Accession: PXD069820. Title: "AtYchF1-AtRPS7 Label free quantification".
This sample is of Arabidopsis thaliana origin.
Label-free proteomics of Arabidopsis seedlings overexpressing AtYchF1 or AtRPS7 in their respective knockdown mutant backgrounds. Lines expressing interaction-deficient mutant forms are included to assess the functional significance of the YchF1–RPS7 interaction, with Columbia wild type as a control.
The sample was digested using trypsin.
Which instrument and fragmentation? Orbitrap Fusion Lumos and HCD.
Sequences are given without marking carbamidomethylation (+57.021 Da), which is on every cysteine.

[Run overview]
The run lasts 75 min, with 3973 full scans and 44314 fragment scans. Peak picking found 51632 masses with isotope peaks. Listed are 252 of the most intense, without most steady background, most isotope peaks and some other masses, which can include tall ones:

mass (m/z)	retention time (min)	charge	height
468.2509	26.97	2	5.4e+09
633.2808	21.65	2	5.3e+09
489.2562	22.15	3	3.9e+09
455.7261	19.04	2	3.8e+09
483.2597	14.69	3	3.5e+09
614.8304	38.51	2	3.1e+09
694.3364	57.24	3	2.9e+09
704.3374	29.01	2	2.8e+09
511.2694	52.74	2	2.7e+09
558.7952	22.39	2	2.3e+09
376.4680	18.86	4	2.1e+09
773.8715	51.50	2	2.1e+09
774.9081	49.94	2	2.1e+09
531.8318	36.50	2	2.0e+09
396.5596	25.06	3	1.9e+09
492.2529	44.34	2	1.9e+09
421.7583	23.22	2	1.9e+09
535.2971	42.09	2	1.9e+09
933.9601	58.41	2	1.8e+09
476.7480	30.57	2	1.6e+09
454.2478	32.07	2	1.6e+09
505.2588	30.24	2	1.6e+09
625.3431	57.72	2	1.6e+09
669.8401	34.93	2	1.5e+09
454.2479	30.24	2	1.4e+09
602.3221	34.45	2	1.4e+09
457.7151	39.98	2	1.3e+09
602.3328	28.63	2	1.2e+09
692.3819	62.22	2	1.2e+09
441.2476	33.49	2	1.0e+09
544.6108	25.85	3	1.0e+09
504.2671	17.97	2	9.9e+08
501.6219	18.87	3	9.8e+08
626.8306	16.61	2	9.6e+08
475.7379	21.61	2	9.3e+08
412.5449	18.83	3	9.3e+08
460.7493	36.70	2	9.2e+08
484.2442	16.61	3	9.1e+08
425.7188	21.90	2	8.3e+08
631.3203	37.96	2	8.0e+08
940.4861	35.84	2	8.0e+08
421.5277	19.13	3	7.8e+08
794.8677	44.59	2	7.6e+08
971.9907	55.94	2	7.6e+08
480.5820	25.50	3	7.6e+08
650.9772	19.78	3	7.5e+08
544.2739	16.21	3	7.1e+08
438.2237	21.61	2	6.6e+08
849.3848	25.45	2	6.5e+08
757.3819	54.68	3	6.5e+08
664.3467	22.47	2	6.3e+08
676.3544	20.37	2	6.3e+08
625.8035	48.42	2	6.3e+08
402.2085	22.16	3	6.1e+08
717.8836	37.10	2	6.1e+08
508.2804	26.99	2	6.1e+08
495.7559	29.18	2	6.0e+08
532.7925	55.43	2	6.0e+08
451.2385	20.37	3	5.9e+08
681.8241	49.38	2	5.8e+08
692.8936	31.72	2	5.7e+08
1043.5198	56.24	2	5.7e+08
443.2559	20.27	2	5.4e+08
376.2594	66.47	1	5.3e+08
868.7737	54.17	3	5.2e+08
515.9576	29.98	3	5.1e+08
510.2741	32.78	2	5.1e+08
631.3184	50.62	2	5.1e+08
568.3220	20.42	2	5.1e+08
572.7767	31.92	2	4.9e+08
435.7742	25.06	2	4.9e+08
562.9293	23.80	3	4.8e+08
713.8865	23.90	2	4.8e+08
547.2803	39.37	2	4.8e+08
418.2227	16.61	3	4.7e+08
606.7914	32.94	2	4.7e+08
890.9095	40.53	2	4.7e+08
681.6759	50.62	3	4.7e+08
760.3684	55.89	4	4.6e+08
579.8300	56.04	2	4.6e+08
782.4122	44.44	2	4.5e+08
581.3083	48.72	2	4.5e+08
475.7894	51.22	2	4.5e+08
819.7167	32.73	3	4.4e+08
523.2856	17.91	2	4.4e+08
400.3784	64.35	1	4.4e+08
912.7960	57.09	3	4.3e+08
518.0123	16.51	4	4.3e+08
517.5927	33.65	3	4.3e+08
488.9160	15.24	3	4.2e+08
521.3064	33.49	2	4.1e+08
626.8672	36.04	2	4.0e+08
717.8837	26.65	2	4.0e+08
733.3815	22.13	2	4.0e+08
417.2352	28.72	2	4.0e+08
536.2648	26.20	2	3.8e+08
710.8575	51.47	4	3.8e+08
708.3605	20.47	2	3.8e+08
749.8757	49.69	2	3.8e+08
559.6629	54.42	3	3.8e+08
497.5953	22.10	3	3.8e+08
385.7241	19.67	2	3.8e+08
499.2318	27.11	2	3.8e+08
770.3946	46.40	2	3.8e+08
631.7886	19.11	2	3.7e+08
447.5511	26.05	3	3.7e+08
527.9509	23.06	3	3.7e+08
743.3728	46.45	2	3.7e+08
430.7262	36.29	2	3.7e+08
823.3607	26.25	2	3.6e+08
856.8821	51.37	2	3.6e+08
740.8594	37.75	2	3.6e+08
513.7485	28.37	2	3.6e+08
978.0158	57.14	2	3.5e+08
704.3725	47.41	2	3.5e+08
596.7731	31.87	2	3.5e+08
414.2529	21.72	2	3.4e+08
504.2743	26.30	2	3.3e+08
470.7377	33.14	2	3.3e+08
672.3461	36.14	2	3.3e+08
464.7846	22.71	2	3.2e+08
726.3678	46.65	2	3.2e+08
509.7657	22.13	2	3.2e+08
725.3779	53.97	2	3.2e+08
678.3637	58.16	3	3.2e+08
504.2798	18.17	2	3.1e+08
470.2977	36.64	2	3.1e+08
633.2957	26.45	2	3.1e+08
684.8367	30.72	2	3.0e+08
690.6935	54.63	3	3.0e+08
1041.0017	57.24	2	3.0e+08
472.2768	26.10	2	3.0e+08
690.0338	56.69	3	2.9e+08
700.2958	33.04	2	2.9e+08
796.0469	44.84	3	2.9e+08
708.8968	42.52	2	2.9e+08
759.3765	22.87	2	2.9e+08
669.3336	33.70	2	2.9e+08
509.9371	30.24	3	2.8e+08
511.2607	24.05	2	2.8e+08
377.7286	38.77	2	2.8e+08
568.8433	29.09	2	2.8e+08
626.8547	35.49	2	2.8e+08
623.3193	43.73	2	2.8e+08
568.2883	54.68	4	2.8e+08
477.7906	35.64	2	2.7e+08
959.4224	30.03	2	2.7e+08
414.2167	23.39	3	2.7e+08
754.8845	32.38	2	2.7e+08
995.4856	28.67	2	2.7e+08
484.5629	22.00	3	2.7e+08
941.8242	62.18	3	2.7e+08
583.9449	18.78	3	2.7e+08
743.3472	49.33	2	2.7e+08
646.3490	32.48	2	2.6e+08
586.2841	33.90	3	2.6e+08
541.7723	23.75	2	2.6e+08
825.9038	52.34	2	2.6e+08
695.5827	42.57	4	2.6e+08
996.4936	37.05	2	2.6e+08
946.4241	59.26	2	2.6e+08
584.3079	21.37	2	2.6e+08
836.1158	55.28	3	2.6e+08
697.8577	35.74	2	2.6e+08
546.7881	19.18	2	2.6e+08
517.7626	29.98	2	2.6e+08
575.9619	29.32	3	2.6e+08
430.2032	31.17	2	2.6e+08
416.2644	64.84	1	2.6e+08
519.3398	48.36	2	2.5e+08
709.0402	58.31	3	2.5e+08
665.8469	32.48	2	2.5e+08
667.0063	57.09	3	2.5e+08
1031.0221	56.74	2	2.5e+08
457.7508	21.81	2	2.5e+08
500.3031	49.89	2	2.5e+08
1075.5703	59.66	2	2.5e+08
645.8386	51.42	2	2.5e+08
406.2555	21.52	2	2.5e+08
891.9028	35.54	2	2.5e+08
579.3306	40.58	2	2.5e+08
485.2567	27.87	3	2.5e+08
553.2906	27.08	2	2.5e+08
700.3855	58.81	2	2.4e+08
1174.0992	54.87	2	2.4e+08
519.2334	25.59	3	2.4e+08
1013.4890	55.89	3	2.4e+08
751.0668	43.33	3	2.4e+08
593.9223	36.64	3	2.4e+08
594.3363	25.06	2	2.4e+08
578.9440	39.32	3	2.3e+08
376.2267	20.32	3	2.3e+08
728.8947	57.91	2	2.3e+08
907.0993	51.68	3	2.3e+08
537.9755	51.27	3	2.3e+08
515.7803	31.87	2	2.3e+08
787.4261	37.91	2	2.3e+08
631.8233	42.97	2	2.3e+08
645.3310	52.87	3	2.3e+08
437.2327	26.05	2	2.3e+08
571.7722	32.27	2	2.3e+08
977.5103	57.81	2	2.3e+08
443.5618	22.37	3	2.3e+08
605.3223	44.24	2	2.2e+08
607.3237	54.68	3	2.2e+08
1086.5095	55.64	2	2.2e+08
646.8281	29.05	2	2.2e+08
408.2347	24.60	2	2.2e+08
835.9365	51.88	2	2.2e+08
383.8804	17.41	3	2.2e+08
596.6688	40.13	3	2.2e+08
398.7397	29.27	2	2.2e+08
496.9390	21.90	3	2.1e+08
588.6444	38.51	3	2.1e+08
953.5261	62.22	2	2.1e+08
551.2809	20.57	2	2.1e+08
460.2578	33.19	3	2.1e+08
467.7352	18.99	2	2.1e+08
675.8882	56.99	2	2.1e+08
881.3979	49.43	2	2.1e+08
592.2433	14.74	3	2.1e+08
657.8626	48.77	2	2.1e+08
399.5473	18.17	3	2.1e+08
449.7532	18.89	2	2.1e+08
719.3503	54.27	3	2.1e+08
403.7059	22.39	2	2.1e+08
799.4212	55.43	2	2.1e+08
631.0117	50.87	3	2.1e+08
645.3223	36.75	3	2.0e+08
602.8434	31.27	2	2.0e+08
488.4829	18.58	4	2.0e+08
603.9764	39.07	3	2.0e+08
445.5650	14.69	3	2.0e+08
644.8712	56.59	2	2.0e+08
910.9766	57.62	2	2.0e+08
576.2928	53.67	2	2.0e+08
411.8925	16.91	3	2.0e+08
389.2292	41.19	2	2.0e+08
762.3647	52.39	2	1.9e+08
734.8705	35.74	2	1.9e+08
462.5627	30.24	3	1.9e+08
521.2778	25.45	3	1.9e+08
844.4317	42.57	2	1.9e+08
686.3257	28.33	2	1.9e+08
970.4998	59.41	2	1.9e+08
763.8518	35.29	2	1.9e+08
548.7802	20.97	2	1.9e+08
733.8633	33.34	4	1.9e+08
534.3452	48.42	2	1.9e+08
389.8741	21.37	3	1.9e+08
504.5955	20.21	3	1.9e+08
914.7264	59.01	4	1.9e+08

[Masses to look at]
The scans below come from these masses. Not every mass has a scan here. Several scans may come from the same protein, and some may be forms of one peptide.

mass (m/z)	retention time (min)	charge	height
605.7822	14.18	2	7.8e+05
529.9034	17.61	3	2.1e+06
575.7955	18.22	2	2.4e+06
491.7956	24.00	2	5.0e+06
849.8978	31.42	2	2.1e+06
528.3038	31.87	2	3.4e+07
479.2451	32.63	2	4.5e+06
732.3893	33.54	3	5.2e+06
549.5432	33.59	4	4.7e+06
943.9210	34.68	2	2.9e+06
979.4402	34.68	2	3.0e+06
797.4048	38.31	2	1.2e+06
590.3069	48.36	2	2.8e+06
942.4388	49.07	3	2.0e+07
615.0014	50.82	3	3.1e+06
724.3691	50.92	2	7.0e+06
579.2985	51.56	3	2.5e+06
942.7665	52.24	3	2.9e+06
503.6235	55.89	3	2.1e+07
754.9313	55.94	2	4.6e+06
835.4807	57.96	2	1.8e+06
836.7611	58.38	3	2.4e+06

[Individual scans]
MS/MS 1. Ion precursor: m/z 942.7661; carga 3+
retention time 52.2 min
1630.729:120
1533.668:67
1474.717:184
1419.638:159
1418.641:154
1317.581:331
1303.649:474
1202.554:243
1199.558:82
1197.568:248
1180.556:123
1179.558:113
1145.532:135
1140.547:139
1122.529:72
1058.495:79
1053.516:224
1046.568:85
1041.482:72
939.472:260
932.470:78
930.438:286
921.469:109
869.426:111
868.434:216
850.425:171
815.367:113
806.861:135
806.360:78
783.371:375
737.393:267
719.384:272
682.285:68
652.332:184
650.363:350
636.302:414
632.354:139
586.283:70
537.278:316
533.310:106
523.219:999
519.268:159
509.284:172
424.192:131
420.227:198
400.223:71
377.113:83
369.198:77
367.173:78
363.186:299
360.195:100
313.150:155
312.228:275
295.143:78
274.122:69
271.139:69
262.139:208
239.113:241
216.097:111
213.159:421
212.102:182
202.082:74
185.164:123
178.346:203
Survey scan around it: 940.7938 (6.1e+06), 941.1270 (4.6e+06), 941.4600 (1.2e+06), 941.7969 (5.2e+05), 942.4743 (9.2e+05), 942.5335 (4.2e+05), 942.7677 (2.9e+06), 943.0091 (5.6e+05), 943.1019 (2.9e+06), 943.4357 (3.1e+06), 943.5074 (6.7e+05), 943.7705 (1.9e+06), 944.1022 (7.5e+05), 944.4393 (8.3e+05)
What it could be:
#1 HTGAGILSMANSGPNTN[Deamidated]GSQFFICTDK	99%
Fragment annotation: [(262.14, "y2"), (363.19, "y3"), (523.22, "y4"), (636.30, "y5"), (783.37, "y6"), (930.44, "y7"), (1058.50, "y8"), (1145.53, "y9"), (1202.55, "y10"), (1317.58, "y11"), (1418.64, "y12"), (815.37, "y14(2+)"), (239.11, "b2"), (367.17, "b4"), (424.19, "b5"), (537.28, "b6"), (650.36, "b7"), (737.39, "b8"), (369.20, "b8(2+)"), (868.43, "b9"), (939.47, "b10"), (1053.52, "b11"), (1140.55, "b12"), (1197.57, "b13"), (1041.48, "y8-NH3"), (806.36, "y14-H2O(2+)"), (806.86, "y14-NH3(2+)"), (519.27, "b6-H2O"), (632.35, "b7-H2O"), (719.38, "b8-H2O"), (360.20, "b8-H2O(2+)"), (850.43, "b9-H2O"), (921.47, "b10-H2O"), (1122.53, "b12-H2O"), (1179.56, "b13-H2O"), (509.28, "a6"), (202.08, "int. NS"), (212.10, "int. PN"), (216.10, "int. NT"), (274.12, "int. IC"), (295.14, "int. FF"), (313.15, "int. PNT"), (377.11, "int. CTD"), (1180.56, "b13-H2O+i"), (1419.64, "y12+i")]

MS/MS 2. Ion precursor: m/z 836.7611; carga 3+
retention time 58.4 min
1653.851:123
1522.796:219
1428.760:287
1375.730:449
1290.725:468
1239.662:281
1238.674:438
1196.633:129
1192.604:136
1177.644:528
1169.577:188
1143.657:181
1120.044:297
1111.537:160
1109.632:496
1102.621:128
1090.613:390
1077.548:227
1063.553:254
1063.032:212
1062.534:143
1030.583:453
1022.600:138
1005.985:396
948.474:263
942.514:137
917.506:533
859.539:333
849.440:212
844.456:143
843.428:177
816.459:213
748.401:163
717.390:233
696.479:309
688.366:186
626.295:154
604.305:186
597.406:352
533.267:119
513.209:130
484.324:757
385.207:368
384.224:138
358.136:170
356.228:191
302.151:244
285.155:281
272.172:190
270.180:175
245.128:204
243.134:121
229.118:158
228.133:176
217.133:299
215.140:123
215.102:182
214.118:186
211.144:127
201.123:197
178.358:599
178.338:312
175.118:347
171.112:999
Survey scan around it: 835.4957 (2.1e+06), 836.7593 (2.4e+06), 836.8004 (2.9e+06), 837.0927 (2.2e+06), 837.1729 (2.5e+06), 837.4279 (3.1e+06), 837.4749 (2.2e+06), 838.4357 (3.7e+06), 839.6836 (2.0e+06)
What it could be:
#1 AVVDIDGNAMFHESYYVLPVIR	99%
Fragment annotation: [(175.12, "y1"), (484.32, "y4"), (597.41, "y5"), (696.48, "y6"), (859.54, "y7"), (1022.60, "y8"), (1109.63, "y9"), (1238.67, "y10"), (1375.73, "y11"), (688.37, "y11(2+)"), (1522.80, "y12"), (1653.85, "y13"), (948.47, "y16(2+)"), (1005.99, "y17(2+)"), (1062.53, "y18(2+)"), (1120.04, "y19(2+)"), (1169.58, "y20(2+)"), (171.11, "b2"), (270.18, "b3"), (385.21, "b4"), (1111.54, "y19-NH3(2+)"), (201.12, "int. DI-CO"), (211.14, "int. LP"), (215.10, "int. VD"), (229.12, "int. DI"), (358.14, "int. DGNA"), (1063.03, "y18(2+)+i")]

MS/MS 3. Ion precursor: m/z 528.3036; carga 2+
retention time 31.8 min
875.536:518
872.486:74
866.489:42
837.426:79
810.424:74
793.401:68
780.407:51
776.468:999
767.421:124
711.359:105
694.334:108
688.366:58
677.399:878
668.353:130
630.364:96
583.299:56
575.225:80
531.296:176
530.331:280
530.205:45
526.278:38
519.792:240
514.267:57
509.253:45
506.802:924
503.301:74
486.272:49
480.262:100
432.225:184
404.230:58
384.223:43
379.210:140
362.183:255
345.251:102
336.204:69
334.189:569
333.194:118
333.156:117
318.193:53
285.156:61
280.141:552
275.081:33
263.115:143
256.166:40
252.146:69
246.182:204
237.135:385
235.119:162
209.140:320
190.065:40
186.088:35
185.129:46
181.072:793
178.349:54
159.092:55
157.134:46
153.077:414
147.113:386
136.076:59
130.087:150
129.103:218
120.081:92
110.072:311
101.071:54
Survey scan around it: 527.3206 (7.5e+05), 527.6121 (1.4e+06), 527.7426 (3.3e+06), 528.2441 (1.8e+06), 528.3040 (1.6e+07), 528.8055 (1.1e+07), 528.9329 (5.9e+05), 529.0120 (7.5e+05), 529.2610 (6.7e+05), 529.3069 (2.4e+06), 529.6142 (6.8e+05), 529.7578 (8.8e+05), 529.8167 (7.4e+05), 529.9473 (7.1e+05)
What it could be:
#1 [Carbamyl]-HVVFGQVVK	85%
Fragment annotation: [(147.11, "y1"), (246.18, "y2"), (345.25, "y3"), (530.33, "y5"), (677.40, "y6"), (776.47, "y7"), (875.54, "y8"), (181.07, "b1"), (280.14, "b2"), (379.21, "b3"), (526.28, "b4"), (583.30, "b5"), (711.36, "b6"), (810.42, "b7"), (129.10, "y1-H2O"), (130.09, "y1-NH3"), (694.33, "b6-NH3"), (793.40, "b7-NH3"), (153.08, "a1"), (252.15, "a2"), (519.79, "precursor-NH3(2+)"), (186.09, "int. GQ"), (285.16, "int. GQV"), (333.16, "int. FGQ"), (384.22, "int. GQVV"), (432.23, "int. VFGQ"), (101.07, "immonium Q"), (110.07, "immonium H"), (120.08, "immonium F")]

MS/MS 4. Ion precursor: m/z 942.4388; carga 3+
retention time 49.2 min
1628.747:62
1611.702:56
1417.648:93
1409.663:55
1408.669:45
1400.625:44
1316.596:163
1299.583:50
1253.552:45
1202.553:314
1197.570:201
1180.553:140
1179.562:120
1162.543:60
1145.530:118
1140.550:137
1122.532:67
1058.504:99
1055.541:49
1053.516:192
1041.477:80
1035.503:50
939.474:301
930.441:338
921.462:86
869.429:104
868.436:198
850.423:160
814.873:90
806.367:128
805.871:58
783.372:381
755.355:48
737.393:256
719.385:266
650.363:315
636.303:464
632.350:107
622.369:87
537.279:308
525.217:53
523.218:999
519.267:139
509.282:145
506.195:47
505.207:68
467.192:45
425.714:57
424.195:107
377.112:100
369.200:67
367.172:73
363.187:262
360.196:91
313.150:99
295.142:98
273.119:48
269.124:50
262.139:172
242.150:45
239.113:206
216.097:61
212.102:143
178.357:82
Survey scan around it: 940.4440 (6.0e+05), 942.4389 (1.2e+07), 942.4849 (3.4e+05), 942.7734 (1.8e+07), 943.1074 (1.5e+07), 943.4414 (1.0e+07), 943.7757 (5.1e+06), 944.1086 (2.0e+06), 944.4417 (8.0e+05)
Relative to scan 1, this peptide measures about 0.98 Da lighter. The peaks in common include scan 1's y3, y4, y5, y6, y7, y8, y9 and y10. Moved by the same mass, divided by the ion's charge: that scan's y11 to 1316.60, y12 to 1417.65, y14(2+) to 814.87.
What it could be:
#1 HTGAGILSMANSGPNTNGSQFFICTDK	99%
Fragment annotation: [(262.14, "y2"), (363.19, "y3"), (523.22, "y4"), (636.30, "y5"), (783.37, "y6"), (930.44, "y7"), (1058.50, "y8"), (1145.53, "y9"), (1202.55, "y10"), (1316.60, "y11"), (1417.65, "y12"), (1628.75, "y14"), (814.87, "y14(2+)"), (239.11, "b2"), (367.17, "b4"), (424.20, "b5"), (537.28, "b6"), (650.36, "b7"), (737.39, "b8"), (369.20, "b8(2+)"), (868.44, "b9"), (939.47, "b10"), (1053.52, "b11"), (1140.55, "b12"), (1197.57, "b13"), (1408.67, "b15"), (755.36, "b16(2+)"), (505.21, "y4-H2O"), (506.20, "y4-NH3"), (1041.48, "y8-NH3"), (1400.63, "y12-NH3"), (1611.70, "y14-NH3"), (805.87, "y14-H2O(2+)"), (806.37, "y14-NH3(2+)"), (519.27, "b6-H2O"), (632.35, "b7-H2O"), (719.39, "b8-H2O"), (360.20, "b8-H2O(2+)"), (850.42, "b9-H2O"), (425.71, "b9-H2O(2+)"), (921.46, "b10-H2O"), (1035.50, "b11-H2O"), (1122.53, "b12-H2O"), (1179.56, "b13-H2O"), (1180.55, "b13-NH3"), (509.28, "a6"), (622.37, "a7"), (212.10, "int. PN"), (216.10, "int. NT"), (242.15, "int. AGI"), (269.12, "int. GPN"), (273.12, "int. ANS"), (295.14, "int. PNT-H2O"), (313.15, "int. PNT"), (377.11, "int. CTD"), (1409.66, "b15+i")]

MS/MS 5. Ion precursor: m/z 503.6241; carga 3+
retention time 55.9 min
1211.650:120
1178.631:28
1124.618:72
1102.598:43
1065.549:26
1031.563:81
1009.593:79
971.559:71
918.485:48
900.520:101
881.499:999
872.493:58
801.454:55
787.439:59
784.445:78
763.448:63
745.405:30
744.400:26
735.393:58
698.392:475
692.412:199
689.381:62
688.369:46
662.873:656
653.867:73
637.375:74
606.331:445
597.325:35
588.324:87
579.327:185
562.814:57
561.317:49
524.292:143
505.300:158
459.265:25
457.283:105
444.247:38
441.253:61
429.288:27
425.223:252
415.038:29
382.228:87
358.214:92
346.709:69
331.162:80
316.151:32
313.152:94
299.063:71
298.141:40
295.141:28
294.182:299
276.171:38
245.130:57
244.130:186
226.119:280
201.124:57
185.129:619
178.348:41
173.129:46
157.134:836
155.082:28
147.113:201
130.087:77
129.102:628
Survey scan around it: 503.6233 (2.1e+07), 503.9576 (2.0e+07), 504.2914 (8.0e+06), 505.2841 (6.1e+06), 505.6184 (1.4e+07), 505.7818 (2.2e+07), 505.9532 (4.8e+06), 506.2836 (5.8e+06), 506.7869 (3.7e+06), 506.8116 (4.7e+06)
What it could be:
#1 LALSDKPFLVMFK	99%
Fragment annotation: [(147.11, "y1"), (294.18, "y2"), (425.22, "y3"), (524.29, "y4"), (637.38, "y5"), (784.45, "y6"), (881.50, "y7"), (441.25, "y7(2+)"), (1009.59, "y8"), (505.30, "y8(2+)"), (1124.62, "y9"), (562.81, "y9(2+)"), (1211.65, "y10"), (606.33, "y10(2+)"), (662.87, "y11(2+)"), (698.39, "y12(2+)"), (185.13, "b2"), (872.49, "b8"), (129.10, "y1-H2O"), (130.09, "y1-NH3"), (276.17, "y2-H2O"), (597.33, "y10-H2O(2+)"), (653.87, "y11-H2O(2+)"), (689.38, "y12-H2O(2+)"), (157.13, "a2"), (173.13, "int. LS-CO"), (201.12, "int. LS"), (244.13, "int. DK"), (245.13, "int. PF"), (298.14, "int. LSD-H2O"), (313.15, "int. SDK-H2O"), (316.15, "int. LSD"), (331.16, "int. SDK"), (358.21, "int. PFL"), (444.25, "int. LSDK"), (457.28, "int. PFLV"), (588.32, "int. PFLVM"), (735.39, "int. PFLVMF")]

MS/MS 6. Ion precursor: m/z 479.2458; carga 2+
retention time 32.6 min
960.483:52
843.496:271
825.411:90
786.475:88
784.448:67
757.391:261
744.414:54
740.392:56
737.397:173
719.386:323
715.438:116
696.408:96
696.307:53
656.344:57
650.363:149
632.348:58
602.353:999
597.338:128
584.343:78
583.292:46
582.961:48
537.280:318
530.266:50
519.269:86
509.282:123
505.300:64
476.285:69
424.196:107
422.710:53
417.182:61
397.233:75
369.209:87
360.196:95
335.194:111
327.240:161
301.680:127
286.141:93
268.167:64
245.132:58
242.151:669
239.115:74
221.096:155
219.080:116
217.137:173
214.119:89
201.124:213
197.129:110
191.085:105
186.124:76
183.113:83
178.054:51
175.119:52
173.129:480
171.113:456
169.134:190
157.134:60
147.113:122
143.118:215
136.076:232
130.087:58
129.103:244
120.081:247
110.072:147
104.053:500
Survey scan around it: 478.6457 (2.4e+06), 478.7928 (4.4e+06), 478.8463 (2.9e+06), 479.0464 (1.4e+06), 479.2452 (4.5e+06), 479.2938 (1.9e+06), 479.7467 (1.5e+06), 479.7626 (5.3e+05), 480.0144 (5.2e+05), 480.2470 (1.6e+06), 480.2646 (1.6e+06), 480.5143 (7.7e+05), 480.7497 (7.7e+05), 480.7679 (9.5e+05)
Compared with scan 4, this peptide measures about 1867.82 Da lighter. Shared peaks include that scan's b2, b5, b6, b7 and b8.
What it could be:
#1 HTGAGILSMA	99%
Fragment annotation: [(221.10, "y2"), (239.12, "b2"), (424.20, "b5"), (537.28, "b6"), (650.36, "b7"), (737.40, "b8"), (519.27, "b6-H2O"), (632.35, "b7-H2O"), (360.20, "b8-H2O(2+)"), (509.28, "a6"), (242.15, "int. AGI"), (104.05, "immonium M"), (110.07, "immonium H")]

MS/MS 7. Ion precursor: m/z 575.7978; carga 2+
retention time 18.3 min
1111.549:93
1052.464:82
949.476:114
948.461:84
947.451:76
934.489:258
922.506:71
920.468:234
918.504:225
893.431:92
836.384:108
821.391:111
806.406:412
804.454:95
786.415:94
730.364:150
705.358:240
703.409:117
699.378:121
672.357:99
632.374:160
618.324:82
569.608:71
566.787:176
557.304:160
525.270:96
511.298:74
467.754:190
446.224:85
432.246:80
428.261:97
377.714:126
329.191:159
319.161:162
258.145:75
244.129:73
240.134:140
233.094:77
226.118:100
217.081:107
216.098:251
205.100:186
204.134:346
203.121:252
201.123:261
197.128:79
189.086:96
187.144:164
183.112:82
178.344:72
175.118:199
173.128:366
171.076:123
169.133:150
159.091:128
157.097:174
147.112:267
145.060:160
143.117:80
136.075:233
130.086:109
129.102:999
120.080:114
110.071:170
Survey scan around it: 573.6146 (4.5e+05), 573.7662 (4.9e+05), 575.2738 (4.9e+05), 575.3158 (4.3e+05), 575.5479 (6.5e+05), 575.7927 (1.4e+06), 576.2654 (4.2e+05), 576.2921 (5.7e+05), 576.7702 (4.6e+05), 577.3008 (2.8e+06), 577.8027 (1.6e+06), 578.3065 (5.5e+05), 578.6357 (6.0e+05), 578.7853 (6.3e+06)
What it could be:
#1 TDKTSWLDGK	90%
Fragment annotation: [(147.11, "y1"), (204.13, "y2"), (319.16, "y3"), (432.25, "y4"), (618.32, "y5"), (705.36, "y6"), (806.41, "y7"), (934.49, "y8"), (467.75, "y8(2+)"), (525.27, "y9(2+)"), (217.08, "b2"), (446.22, "b4"), (947.45, "b8"), (129.10, "y1-H2O"), (130.09, "y1-NH3"), (189.09, "a2"), (566.79, "precursor-H2O(2+)"), (159.09, "immonium W"), (948.46, "b8+i")]

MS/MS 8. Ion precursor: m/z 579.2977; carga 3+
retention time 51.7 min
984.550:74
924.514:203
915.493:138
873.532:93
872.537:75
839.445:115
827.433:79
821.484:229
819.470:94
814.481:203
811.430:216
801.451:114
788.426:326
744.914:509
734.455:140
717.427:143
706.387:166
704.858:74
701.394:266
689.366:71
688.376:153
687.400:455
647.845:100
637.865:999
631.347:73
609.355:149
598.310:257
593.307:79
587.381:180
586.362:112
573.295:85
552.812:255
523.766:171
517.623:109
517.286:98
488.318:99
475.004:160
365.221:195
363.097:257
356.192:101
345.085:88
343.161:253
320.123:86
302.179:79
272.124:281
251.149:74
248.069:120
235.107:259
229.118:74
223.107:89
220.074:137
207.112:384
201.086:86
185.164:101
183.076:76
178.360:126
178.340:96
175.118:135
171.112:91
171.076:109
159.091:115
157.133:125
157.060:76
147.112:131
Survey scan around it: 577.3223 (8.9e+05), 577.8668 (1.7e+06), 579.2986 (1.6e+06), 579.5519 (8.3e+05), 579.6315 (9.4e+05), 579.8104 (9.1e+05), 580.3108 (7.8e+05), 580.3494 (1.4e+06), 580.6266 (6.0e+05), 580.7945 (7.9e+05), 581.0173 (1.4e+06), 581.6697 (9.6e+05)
What it could be:
#1 CSDVGIFIDELGVRR	99%
Fragment annotation: [(175.12, "y1"), (365.22, "y6(2+)"), (552.81, "y9(2+)"), (609.36, "y10(2+)"), (637.87, "y11(2+)"), (687.40, "y12(2+)"), (744.91, "y13(2+)"), (788.43, "y14(2+)"), (248.07, "b2"), (363.10, "b3"), (827.43, "y7-NH3"), (345.09, "b3-H2O"), (220.07, "a2"), (573.30, "precursor-H2O(3+)"), (272.12, "int. DVG")]

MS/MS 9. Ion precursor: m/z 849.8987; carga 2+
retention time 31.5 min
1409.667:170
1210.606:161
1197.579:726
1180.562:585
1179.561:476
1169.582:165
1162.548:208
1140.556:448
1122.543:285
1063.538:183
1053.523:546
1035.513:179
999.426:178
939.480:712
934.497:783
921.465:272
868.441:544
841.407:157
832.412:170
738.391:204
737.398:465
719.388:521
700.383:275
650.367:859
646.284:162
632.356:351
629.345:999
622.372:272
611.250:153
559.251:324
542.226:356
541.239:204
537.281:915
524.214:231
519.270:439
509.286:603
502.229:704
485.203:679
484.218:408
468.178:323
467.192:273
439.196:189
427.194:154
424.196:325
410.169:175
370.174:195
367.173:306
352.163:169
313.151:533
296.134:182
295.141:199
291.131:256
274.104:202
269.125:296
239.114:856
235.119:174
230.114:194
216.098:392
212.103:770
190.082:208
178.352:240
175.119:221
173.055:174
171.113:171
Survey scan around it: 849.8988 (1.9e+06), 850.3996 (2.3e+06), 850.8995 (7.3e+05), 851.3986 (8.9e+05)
Compared with scan 6, this peptide measures about 741.31 Da heavier. Shared peaks include that scan's b2, b5, b6, b7 and b8.
What it could be:
#1 HTGAGILSMANSGPNTNG	99%
Fragment annotation: [(190.08, "y2"), (291.13, "y3"), (502.23, "y5"), (559.25, "y6"), (646.28, "y7"), (239.11, "b2"), (296.13, "b3"), (367.17, "b4"), (424.20, "b5"), (537.28, "b6"), (650.37, "b7"), (737.40, "b8"), (868.44, "b9"), (939.48, "b10"), (1053.52, "b11"), (1140.56, "b12"), (1197.58, "b13"), (173.06, "y2-NH3"), (274.10, "y3-NH3"), (484.22, "y5-H2O"), (485.20, "y5-NH3"), (541.24, "y6-H2O"), (542.23, "y6-NH3"), (519.27, "b6-H2O"), (632.36, "b7-H2O"), (719.39, "b8-H2O"), (921.47, "b10-H2O"), (1035.51, "b11-H2O"), (1122.54, "b12-H2O"), (1179.56, "b13-H2O"), (1180.56, "b13-NH3"), (509.29, "a6"), (622.37, "a7"), (1169.58, "a13"), (171.11, "int. GI"), (212.10, "int. PN"), (216.10, "int. NT"), (230.11, "int. TGA"), (269.13, "int. GPN"), (295.14, "int. PNT-H2O"), (313.15, "int. PNT"), (370.17, "int. GPNT"), (427.19, "int. PNTN")]

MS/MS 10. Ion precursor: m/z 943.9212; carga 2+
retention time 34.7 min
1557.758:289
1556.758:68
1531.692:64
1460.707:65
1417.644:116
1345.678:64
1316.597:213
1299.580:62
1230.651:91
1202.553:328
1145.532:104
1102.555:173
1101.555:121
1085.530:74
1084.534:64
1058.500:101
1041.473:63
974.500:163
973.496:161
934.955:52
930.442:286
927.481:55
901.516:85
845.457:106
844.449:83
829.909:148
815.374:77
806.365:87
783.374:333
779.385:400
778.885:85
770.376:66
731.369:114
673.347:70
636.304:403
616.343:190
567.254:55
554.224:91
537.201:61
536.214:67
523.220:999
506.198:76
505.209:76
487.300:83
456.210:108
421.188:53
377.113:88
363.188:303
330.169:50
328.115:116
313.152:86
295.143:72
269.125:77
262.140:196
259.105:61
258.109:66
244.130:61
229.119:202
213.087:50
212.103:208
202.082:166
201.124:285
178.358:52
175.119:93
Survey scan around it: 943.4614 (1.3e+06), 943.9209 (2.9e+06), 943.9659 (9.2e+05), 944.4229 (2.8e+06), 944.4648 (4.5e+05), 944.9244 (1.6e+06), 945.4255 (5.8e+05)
Relative to scan 4, the neutral mass is about 938.47 Da lighter. The peaks in common include scan 4's y5, y6, y7, y8, y9, y10, y11 and y12. Shifted by that mass: scan 4's b12 to 202.08 (b2 here), b13 to 259.11 (b3 here).
What it could be:
#1 NSGPNTNGSQFFICTDK	99%
Fragment annotation: [(262.14, "y2"), (363.19, "y3"), (523.22, "y4"), (636.30, "y5"), (783.37, "y6"), (930.44, "y7"), (1058.50, "y8"), (1145.53, "y9"), (1202.55, "y10"), (1316.60, "y11"), (1417.64, "y12"), (1531.69, "y13"), (202.08, "b2"), (259.11, "b3"), (244.13, "y2-H2O"), (505.21, "y4-H2O"), (1041.47, "y8-NH3"), (1299.58, "y11-NH3"), (806.37, "y14-NH3(2+)"), (554.22, "b6-NH3"), (212.10, "int. PN"), (269.13, "int. GPN"), (295.14, "int. FF"), (313.15, "int. PNT"), (377.11, "int. CTD"), (421.19, "int. FIC")]

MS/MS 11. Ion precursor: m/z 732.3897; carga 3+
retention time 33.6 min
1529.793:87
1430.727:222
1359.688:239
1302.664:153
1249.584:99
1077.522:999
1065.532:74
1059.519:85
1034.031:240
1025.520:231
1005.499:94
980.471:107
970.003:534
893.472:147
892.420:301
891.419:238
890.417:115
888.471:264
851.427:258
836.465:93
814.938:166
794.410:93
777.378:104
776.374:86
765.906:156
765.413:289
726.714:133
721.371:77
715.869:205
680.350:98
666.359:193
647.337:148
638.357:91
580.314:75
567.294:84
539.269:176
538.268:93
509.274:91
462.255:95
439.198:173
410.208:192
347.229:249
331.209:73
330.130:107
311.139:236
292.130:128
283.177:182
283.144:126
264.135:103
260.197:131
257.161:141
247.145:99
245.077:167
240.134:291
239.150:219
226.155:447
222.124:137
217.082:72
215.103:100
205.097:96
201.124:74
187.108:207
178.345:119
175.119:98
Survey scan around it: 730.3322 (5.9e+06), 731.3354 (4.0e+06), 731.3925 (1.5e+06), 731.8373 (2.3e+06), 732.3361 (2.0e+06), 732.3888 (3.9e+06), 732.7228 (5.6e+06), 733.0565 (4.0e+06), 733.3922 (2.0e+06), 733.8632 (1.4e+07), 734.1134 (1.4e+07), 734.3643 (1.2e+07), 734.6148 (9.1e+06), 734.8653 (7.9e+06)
What it could be:
#1 KQYFVVAGPKPEGFGQDSLK	99%
Fragment annotation: [(260.20, "y2"), (347.23, "y3"), (462.26, "y4"), (647.34, "y6"), (794.41, "y7"), (851.43, "y8"), (980.47, "y9"), (1077.52, "y10"), (539.27, "y10(2+)"), (1302.66, "y12"), (1359.69, "y13"), (680.35, "y13(2+)"), (1430.73, "y14"), (715.87, "y14(2+)"), (1529.79, "y15"), (814.94, "y16(2+)"), (888.47, "y17(2+)"), (970.00, "y18(2+)"), (1034.03, "y19(2+)"), (257.16, "b2"), (567.29, "b4"), (666.36, "b5"), (836.47, "b7"), (777.38, "y7-NH3"), (1059.52, "y10-H2O"), (1025.52, "y19-NH3(2+)"), (239.15, "b2-H2O"), (240.13, "b2-NH3"), (765.91, "b14-H2O(2+)"), (726.71, "precursor-NH3(3+)"), (201.12, "int. SL"), (205.10, "int. GF"), (226.16, "int. PK"), (247.15, "int. FV"), (264.14, "int. QY-CO"), (283.14, "int. YF-CO"), (283.18, "int. GPK"), (292.13, "int. QY"), (311.14, "int. YF"), (410.21, "int. YFV"), (439.20, "int. QYF"), (509.27, "int. YFVV"), (538.27, "int. QYFV")]

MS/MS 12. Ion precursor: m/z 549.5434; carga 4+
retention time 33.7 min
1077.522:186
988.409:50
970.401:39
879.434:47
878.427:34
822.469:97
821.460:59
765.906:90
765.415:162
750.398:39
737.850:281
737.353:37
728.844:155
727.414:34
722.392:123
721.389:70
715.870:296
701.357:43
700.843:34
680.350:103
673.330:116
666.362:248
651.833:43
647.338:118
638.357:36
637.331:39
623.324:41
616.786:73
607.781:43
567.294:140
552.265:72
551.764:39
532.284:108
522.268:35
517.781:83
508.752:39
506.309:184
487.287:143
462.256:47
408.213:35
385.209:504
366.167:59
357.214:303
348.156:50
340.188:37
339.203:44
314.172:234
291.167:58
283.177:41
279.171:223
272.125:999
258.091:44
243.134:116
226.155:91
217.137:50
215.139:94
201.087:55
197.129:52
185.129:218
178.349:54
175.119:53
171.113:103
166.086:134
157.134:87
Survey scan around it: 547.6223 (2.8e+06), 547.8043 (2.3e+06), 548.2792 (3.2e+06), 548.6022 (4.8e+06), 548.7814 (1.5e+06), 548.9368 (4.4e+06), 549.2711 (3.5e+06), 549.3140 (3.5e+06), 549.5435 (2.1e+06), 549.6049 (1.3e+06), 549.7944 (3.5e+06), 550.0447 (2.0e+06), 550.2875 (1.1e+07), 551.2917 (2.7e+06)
Same neutral mass as scan 11, at another charge and at about the same time. The peaks in common include that scan's b4, b5, y4, y6, y10, y13(2+) and y14(2+).
What it could be:
#1 KQYFVVAGPKPEGFGQDSLK	90%
Fragment annotation: [(462.26, "y4"), (647.34, "y6"), (1077.52, "y10"), (651.83, "y12(2+)"), (680.35, "y13(2+)"), (715.87, "y14(2+)"), (567.29, "b4"), (666.36, "b5"), (765.91, "b14-H2O(2+)")]

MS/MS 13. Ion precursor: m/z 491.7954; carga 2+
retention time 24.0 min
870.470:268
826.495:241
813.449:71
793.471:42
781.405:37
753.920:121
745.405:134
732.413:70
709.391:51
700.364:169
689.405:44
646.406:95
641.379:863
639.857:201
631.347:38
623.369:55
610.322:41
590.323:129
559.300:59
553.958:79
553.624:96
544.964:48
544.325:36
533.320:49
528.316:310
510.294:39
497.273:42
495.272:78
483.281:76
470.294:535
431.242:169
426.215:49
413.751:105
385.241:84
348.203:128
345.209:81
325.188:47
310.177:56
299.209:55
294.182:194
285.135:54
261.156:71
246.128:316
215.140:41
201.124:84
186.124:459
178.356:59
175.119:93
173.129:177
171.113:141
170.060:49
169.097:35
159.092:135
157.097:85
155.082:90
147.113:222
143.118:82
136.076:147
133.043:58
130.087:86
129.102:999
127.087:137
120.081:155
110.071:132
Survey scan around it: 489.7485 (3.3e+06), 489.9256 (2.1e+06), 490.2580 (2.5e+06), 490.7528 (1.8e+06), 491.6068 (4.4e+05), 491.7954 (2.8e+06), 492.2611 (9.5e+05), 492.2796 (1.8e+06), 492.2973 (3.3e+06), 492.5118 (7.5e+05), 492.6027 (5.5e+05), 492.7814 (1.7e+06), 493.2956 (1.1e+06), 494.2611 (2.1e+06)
What it could be:
#1 [Carbamyl]-LGKPLHFK	85%
Fragment annotation: [(147.11, "y1"), (294.18, "y2"), (431.24, "y3"), (544.33, "y4"), (641.38, "y5"), (385.24, "y6(2+)"), (826.50, "y7"), (413.75, "y7(2+)"), (157.10, "b1"), (689.41, "b6"), (345.21, "b6(2+)"), (130.09, "y1-NH3"), (325.19, "b3-NH3"), (129.10, "a1"), (186.12, "a2"), (483.28, "precursor-NH3(2+)"), (285.14, "int. HF"), (348.20, "int. PLH"), (495.27, "int. PLHF"), (110.07, "immonium H"), (120.08, "immonium F")]

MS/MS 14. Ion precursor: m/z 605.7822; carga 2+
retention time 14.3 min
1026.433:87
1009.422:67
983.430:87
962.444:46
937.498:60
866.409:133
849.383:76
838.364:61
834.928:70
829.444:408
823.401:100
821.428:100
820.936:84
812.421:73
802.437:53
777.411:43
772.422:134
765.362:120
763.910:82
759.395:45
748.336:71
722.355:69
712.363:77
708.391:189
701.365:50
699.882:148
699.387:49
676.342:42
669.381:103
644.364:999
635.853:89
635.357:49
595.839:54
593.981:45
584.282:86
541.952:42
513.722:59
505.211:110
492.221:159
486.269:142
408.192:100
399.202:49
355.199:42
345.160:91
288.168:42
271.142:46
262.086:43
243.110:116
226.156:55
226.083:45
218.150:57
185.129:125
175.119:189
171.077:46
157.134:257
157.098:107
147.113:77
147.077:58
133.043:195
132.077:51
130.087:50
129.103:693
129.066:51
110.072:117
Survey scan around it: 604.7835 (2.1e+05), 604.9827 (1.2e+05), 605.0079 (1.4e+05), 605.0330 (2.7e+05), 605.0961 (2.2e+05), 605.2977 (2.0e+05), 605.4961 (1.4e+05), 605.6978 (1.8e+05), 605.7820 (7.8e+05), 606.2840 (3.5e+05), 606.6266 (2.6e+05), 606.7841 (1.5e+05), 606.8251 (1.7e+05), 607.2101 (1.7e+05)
What it could be:
#1 ALCTGEK[Carbamyl]GM[Oxidation]GK	85%
Fragment annotation: [(147.11, "y1"), (408.19, "y4"), (765.36, "y7"), (866.41, "y8"), (1026.43, "y9"), (513.72, "y9(2+)"), (185.13, "b2"), (345.16, "b3"), (129.10, "y1-H2O"), (130.09, "y1-NH3"), (701.37, "y7-CH4SO"), (748.34, "y7-NH3"), (849.38, "y8-NH3"), (962.44, "y9-CH4SO"), (505.21, "y9-NH3(2+)"), (157.13, "a2"), (133.04, "immonium C(cam)")]

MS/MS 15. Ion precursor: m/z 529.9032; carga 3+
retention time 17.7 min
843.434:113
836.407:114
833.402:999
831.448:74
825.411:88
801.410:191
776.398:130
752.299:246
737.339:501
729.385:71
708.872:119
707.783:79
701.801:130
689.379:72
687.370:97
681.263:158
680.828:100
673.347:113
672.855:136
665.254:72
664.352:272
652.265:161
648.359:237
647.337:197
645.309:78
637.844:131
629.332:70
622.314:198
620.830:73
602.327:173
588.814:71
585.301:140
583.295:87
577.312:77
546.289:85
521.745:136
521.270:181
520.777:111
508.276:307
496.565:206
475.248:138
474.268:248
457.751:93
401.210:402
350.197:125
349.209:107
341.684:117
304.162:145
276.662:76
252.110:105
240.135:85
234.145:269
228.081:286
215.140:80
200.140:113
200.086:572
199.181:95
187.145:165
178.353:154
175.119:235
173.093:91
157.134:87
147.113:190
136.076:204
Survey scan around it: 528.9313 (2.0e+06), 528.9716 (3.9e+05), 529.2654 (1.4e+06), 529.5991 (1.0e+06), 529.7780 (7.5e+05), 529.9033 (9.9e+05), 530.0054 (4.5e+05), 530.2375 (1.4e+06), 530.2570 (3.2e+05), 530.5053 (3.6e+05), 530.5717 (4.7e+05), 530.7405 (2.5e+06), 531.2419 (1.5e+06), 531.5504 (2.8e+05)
What it could be:
#1 NHNADEAVDFYHR	99%
Fragment annotation: [(175.12, "y1"), (475.25, "y3"), (622.31, "y4"), (737.34, "y5"), (836.41, "y6"), (252.11, "b2"), (681.26, "b6"), (752.30, "b7"), (136.08, "immonium Y")]

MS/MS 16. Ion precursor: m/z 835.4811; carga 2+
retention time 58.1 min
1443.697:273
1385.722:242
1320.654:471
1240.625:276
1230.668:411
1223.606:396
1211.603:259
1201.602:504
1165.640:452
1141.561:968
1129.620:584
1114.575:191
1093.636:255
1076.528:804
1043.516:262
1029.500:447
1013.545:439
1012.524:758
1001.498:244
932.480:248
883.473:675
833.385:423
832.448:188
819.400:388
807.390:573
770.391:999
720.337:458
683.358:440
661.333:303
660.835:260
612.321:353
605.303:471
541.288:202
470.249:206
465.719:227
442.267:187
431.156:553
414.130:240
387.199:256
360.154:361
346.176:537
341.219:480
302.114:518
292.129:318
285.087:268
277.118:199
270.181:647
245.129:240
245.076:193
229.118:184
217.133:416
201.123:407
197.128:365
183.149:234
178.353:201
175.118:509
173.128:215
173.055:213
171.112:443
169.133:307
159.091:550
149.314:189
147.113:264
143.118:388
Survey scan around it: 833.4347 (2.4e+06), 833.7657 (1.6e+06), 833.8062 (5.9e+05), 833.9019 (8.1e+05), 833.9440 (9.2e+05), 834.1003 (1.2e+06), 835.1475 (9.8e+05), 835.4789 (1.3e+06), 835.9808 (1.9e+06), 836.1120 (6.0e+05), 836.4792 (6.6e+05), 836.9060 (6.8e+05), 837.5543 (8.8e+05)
What it could be:
#1 GLVAVTPSLAVETWVK	90%
Fragment annotation: [(147.11, "y1"), (832.45, "y7"), (1129.62, "y10"), (1230.67, "y11"), (171.11, "b2"), (270.18, "b3"), (341.22, "b4"), (143.12, "a2"), (159.09, "immonium W")]
Likely also present: EGYPFGSLVDFAPDR (2+), giving y1 175.12, y3 387.20, y5 605.30, y7 819.40, y8 932.48, y10 1076.53, y11 1223.61, y12 1320.65

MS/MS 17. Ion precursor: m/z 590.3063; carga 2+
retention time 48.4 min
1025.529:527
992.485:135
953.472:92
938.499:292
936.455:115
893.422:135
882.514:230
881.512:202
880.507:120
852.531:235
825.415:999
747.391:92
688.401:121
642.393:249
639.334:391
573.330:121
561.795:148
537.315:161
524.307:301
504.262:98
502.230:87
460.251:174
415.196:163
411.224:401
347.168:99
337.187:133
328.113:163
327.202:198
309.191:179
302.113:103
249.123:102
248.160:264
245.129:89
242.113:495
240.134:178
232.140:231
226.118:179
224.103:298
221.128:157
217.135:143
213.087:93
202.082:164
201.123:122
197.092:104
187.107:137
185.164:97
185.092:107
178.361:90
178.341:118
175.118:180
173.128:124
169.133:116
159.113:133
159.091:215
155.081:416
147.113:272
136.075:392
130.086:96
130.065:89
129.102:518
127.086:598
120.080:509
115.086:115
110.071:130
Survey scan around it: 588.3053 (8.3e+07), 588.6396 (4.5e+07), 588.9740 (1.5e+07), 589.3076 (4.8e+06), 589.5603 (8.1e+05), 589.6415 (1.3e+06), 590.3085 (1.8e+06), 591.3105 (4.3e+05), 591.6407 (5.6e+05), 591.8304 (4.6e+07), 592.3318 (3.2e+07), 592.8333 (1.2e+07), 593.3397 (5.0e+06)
What it could be:
#1 GPSLWDIYTK	99%
Fragment annotation: [(147.11, "y1"), (248.16, "y2"), (411.22, "y3"), (524.31, "y4"), (639.33, "y5"), (825.42, "y6"), (938.50, "y7"), (1025.53, "y8"), (561.80, "y9(2+)"), (155.08, "b2"), (242.11, "b3"), (129.10, "y1-H2O"), (130.09, "y1-NH3"), (504.26, "y8-H2O(2+)"), (224.10, "b3-H2O"), (337.19, "b4-H2O"), (127.09, "a2"), (173.13, "int. SL-CO"), (185.09, "int. PS"), (201.12, "int. SL"), (302.11, "int. WD"), (415.20, "int. LWD"), (502.23, "int. SLWD"), (136.08, "immonium Y"), (159.09, "immonium W")]

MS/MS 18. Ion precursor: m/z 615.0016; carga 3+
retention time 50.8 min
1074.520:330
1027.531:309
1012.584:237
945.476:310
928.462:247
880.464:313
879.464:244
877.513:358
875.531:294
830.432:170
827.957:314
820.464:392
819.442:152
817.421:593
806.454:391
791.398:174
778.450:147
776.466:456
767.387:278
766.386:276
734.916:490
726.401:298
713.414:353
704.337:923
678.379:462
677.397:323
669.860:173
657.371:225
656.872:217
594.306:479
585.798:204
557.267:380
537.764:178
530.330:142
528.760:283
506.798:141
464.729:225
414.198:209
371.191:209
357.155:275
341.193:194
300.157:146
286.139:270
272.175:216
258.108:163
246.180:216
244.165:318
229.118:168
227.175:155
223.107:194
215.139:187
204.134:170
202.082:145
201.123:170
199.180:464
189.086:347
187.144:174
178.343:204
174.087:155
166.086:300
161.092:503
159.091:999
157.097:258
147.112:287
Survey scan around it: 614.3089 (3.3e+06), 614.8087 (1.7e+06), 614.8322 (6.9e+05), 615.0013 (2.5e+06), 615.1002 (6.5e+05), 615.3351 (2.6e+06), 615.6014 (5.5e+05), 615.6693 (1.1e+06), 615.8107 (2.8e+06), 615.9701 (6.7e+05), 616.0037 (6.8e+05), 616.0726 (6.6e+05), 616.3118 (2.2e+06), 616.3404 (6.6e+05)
Relative to scan 3, this peptide measures about 787.39 Da heavier. Shared peaks include scan 3's y1, y2, y5, y6, y7 and y8.
What it could be:
#1 TSWLDGK[Carbamyl]HVVFGQVVK	85%
Fragment annotation: [(147.11, "y1"), (246.18, "y2"), (530.33, "y5"), (677.40, "y6"), (776.47, "y7"), (875.53, "y8"), (1012.58, "y9"), (506.80, "y9(2+)"), (678.38, "y12(2+)"), (734.92, "y13(2+)"), (827.96, "y14(2+)"), (189.09, "b2"), (669.86, "y12-NH3(2+)"), (726.40, "y13-NH3(2+)"), (819.44, "y14-NH3(2+)"), (357.16, "b3-H2O"), (161.09, "a2"), (286.14, "int. LDG"), (159.09, "immonium W")]

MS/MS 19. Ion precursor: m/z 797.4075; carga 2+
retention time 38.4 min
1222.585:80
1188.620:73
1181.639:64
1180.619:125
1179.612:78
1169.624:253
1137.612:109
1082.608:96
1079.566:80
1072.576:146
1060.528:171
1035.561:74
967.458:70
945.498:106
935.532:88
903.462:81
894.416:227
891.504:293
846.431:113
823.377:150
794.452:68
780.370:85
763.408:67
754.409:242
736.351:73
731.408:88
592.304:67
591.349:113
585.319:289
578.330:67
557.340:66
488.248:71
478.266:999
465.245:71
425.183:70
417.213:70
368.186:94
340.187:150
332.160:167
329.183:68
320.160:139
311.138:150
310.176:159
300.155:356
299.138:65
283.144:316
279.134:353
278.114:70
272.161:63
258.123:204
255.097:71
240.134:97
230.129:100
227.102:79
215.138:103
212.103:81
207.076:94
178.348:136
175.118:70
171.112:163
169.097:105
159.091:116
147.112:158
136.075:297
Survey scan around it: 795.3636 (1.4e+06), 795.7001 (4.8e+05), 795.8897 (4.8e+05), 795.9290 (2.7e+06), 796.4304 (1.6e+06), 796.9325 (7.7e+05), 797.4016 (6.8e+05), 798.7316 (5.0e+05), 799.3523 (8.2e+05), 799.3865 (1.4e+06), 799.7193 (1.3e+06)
What it could be:
#1 FYNPPGNVIGQKPY	80%
Fragment annotation: [(279.13, "y2"), (592.30, "y5"), (1072.58, "y10"), (1169.62, "y11"), (585.32, "y11(2+)"), (311.14, "b2"), (425.18, "b3"), (283.14, "a2"), (465.25, "int. PPGNV"), (578.33, "int. PPGNVI"), (136.08, "immonium Y")]

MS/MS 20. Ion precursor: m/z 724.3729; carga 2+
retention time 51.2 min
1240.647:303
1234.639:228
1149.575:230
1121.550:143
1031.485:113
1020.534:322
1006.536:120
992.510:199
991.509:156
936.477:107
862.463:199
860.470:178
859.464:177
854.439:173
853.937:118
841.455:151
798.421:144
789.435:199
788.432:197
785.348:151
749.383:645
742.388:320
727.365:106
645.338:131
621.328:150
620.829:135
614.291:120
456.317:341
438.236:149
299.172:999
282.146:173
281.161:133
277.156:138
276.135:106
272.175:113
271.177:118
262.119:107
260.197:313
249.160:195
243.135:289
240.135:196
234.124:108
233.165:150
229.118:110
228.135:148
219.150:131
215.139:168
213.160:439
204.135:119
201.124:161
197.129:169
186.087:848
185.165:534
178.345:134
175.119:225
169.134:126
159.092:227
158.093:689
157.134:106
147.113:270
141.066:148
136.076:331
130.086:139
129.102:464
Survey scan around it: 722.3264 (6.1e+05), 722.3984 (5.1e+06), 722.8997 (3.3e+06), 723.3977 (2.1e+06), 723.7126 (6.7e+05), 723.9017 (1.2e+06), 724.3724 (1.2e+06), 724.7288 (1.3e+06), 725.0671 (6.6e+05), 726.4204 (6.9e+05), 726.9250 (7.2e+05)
What it could be:
#1 NALEGTIPDVFGSK	99%
Fragment annotation: [(147.11, "y1"), (438.24, "y4"), (749.38, "y7"), (862.46, "y8"), (1020.53, "y10"), (1149.58, "y11"), (186.09, "b2"), (299.17, "b3"), (129.10, "y1-H2O"), (130.09, "y1-NH3"), (281.16, "b3-H2O"), (282.15, "b3-NH3"), (992.51, "b10-H2O"), (158.09, "a2"), (271.18, "a3")]

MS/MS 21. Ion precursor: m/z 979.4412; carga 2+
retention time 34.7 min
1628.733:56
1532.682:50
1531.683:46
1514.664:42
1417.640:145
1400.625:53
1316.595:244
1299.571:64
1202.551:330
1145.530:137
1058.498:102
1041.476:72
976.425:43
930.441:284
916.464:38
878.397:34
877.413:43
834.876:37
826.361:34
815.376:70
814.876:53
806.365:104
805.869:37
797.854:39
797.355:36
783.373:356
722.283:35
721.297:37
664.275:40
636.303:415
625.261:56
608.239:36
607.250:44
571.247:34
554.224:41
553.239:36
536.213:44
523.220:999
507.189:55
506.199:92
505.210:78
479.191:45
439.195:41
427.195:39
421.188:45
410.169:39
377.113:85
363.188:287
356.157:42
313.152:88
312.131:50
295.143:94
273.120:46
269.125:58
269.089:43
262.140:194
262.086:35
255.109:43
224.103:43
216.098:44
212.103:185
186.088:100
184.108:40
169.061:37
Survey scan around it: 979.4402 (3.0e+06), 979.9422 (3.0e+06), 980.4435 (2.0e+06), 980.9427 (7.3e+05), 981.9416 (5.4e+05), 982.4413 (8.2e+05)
Compared with scan 10, this peptide measures about 71.04 Da heavier. The two peak together, so the shorter may have broken off the longer in the ion source. Recurring here: that scan's y6, y7, y8, y9, y10, y11, y12 and y13. Moved by the same mass: that scan's b2 to 273.12 (b3 here).
What it could be:
#1 ANSGPNTNGSQFFICTDK	99%
Fragment annotation: [(262.14, "y2"), (363.19, "y3"), (523.22, "y4"), (636.30, "y5"), (783.37, "y6"), (930.44, "y7"), (1058.50, "y8"), (1145.53, "y9"), (1202.55, "y10"), (1316.60, "y11"), (1417.64, "y12"), (1531.68, "y13"), (1628.73, "y14"), (814.88, "y14(2+)"), (186.09, "b2"), (273.12, "b3"), (427.20, "b5"), (505.21, "y4-H2O"), (1041.48, "y8-NH3"), (1299.57, "y11-NH3"), (1400.63, "y12-NH3"), (1514.66, "y13-NH3"), (805.87, "y14-H2O(2+)"), (806.37, "y14-NH3(2+)"), (834.88, "y15-NH3(2+)"), (169.06, "b2-NH3"), (255.11, "b3-H2O"), (312.13, "b4-H2O"), (410.17, "b5-NH3"), (625.26, "b7-NH3"), (184.11, "int. PN-CO"), (212.10, "int. PN"), (216.10, "int. NT"), (262.09, "int. CT"), (269.13, "int. GPN"), (295.14, "int. FF"), (313.15, "int. PNT"), (356.16, "int. NSGP"), (377.11, "int. CTD"), (421.19, "int. FIC"), (571.25, "int. PNTNGS"), (815.38, "y14(2+)+i"), (1532.68, "y13+i")]

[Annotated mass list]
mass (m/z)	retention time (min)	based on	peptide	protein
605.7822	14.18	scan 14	ALCTGEK[Carbamyl]GM[Oxidation]GK	CYP18-4
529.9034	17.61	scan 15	NHNADEAVDFYHR	BGLU19
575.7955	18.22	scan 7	TDKTSWLDGK	CYP18-4
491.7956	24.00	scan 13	[Carbamyl]-LGKPLHFK	CYP18-4
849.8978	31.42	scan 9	HTGAGILSMANSGPNTNG	CYP18-4
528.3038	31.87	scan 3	[Carbamyl]-HVVFGQVVK	CYP18-4
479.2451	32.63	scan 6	HTGAGILSMA	CYP18-4 (or a close relative)
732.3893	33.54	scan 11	KQYFVVAGPKPEGFGQDSLK	KTI4
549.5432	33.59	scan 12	KQYFVVAGPKPEGFGQDSLK	KTI4
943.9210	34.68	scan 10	NSGPNTNGSQFFICTDK	CYP18-4
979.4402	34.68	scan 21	ANSGPNTNGSQFFICTDK	CYP18-4
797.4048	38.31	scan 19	FYNPPGNVIGQKPY (uncertain)	hypothetical protein (A0A5S9YHU9), if the peptide is right
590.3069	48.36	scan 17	GPSLWDIYTK	BGLU19
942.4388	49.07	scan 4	HTGAGILSMANSGPNTNGSQFFICTDK	CYP18-4
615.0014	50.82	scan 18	TSWLDGK[Carbamyl]HVVFGQVVK	CYP18-4
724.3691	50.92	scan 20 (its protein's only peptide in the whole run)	NALEGTIPDVFGSK	DRT100 (rests on one peptide)
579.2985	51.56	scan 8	CSDVGIFIDELGVRR	KTI4
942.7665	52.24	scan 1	HTGAGILSMANSGPNTN[Deamidated]GSQFFICTDK	CYP18-4
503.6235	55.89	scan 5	LALSDKPFLVMFK	KTI4
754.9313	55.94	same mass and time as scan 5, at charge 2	LALSDKPFLVMFK	KTI4
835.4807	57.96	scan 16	GLVAVTPSLAVETWVK	hypothetical protein (A0A5S9YHU9)
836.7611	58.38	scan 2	AVVDIDGNAMFHESYYVLPVIR	KTI4

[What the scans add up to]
- Scans 1, 3, 4, 6, 7, 9, 10, 13, 14, 18 and 21: 10 peptides of Peptidyl-prolyl cis-trans isomerase CYP18-4 (CYP18-4, Q42406). These scans cover residues 38-56 and 99-141 of its 172 residues. 1 of the peptides could also come from a close relative.
- Scans 2, 5, 8, 11 and 12: 4 peptides of Kunitz trypsin inhibitor 4 (KTI4, Q8RXD5). These scans cover residues 29-50, 128-147 and 176-203 of its 215 residues.
- Scans 15 and 17: 2 peptides of Beta-glucosidase 19 (BGLU19, Q9LIF9). These scans cover residues 63-72 and 80-92 of its 527 residues.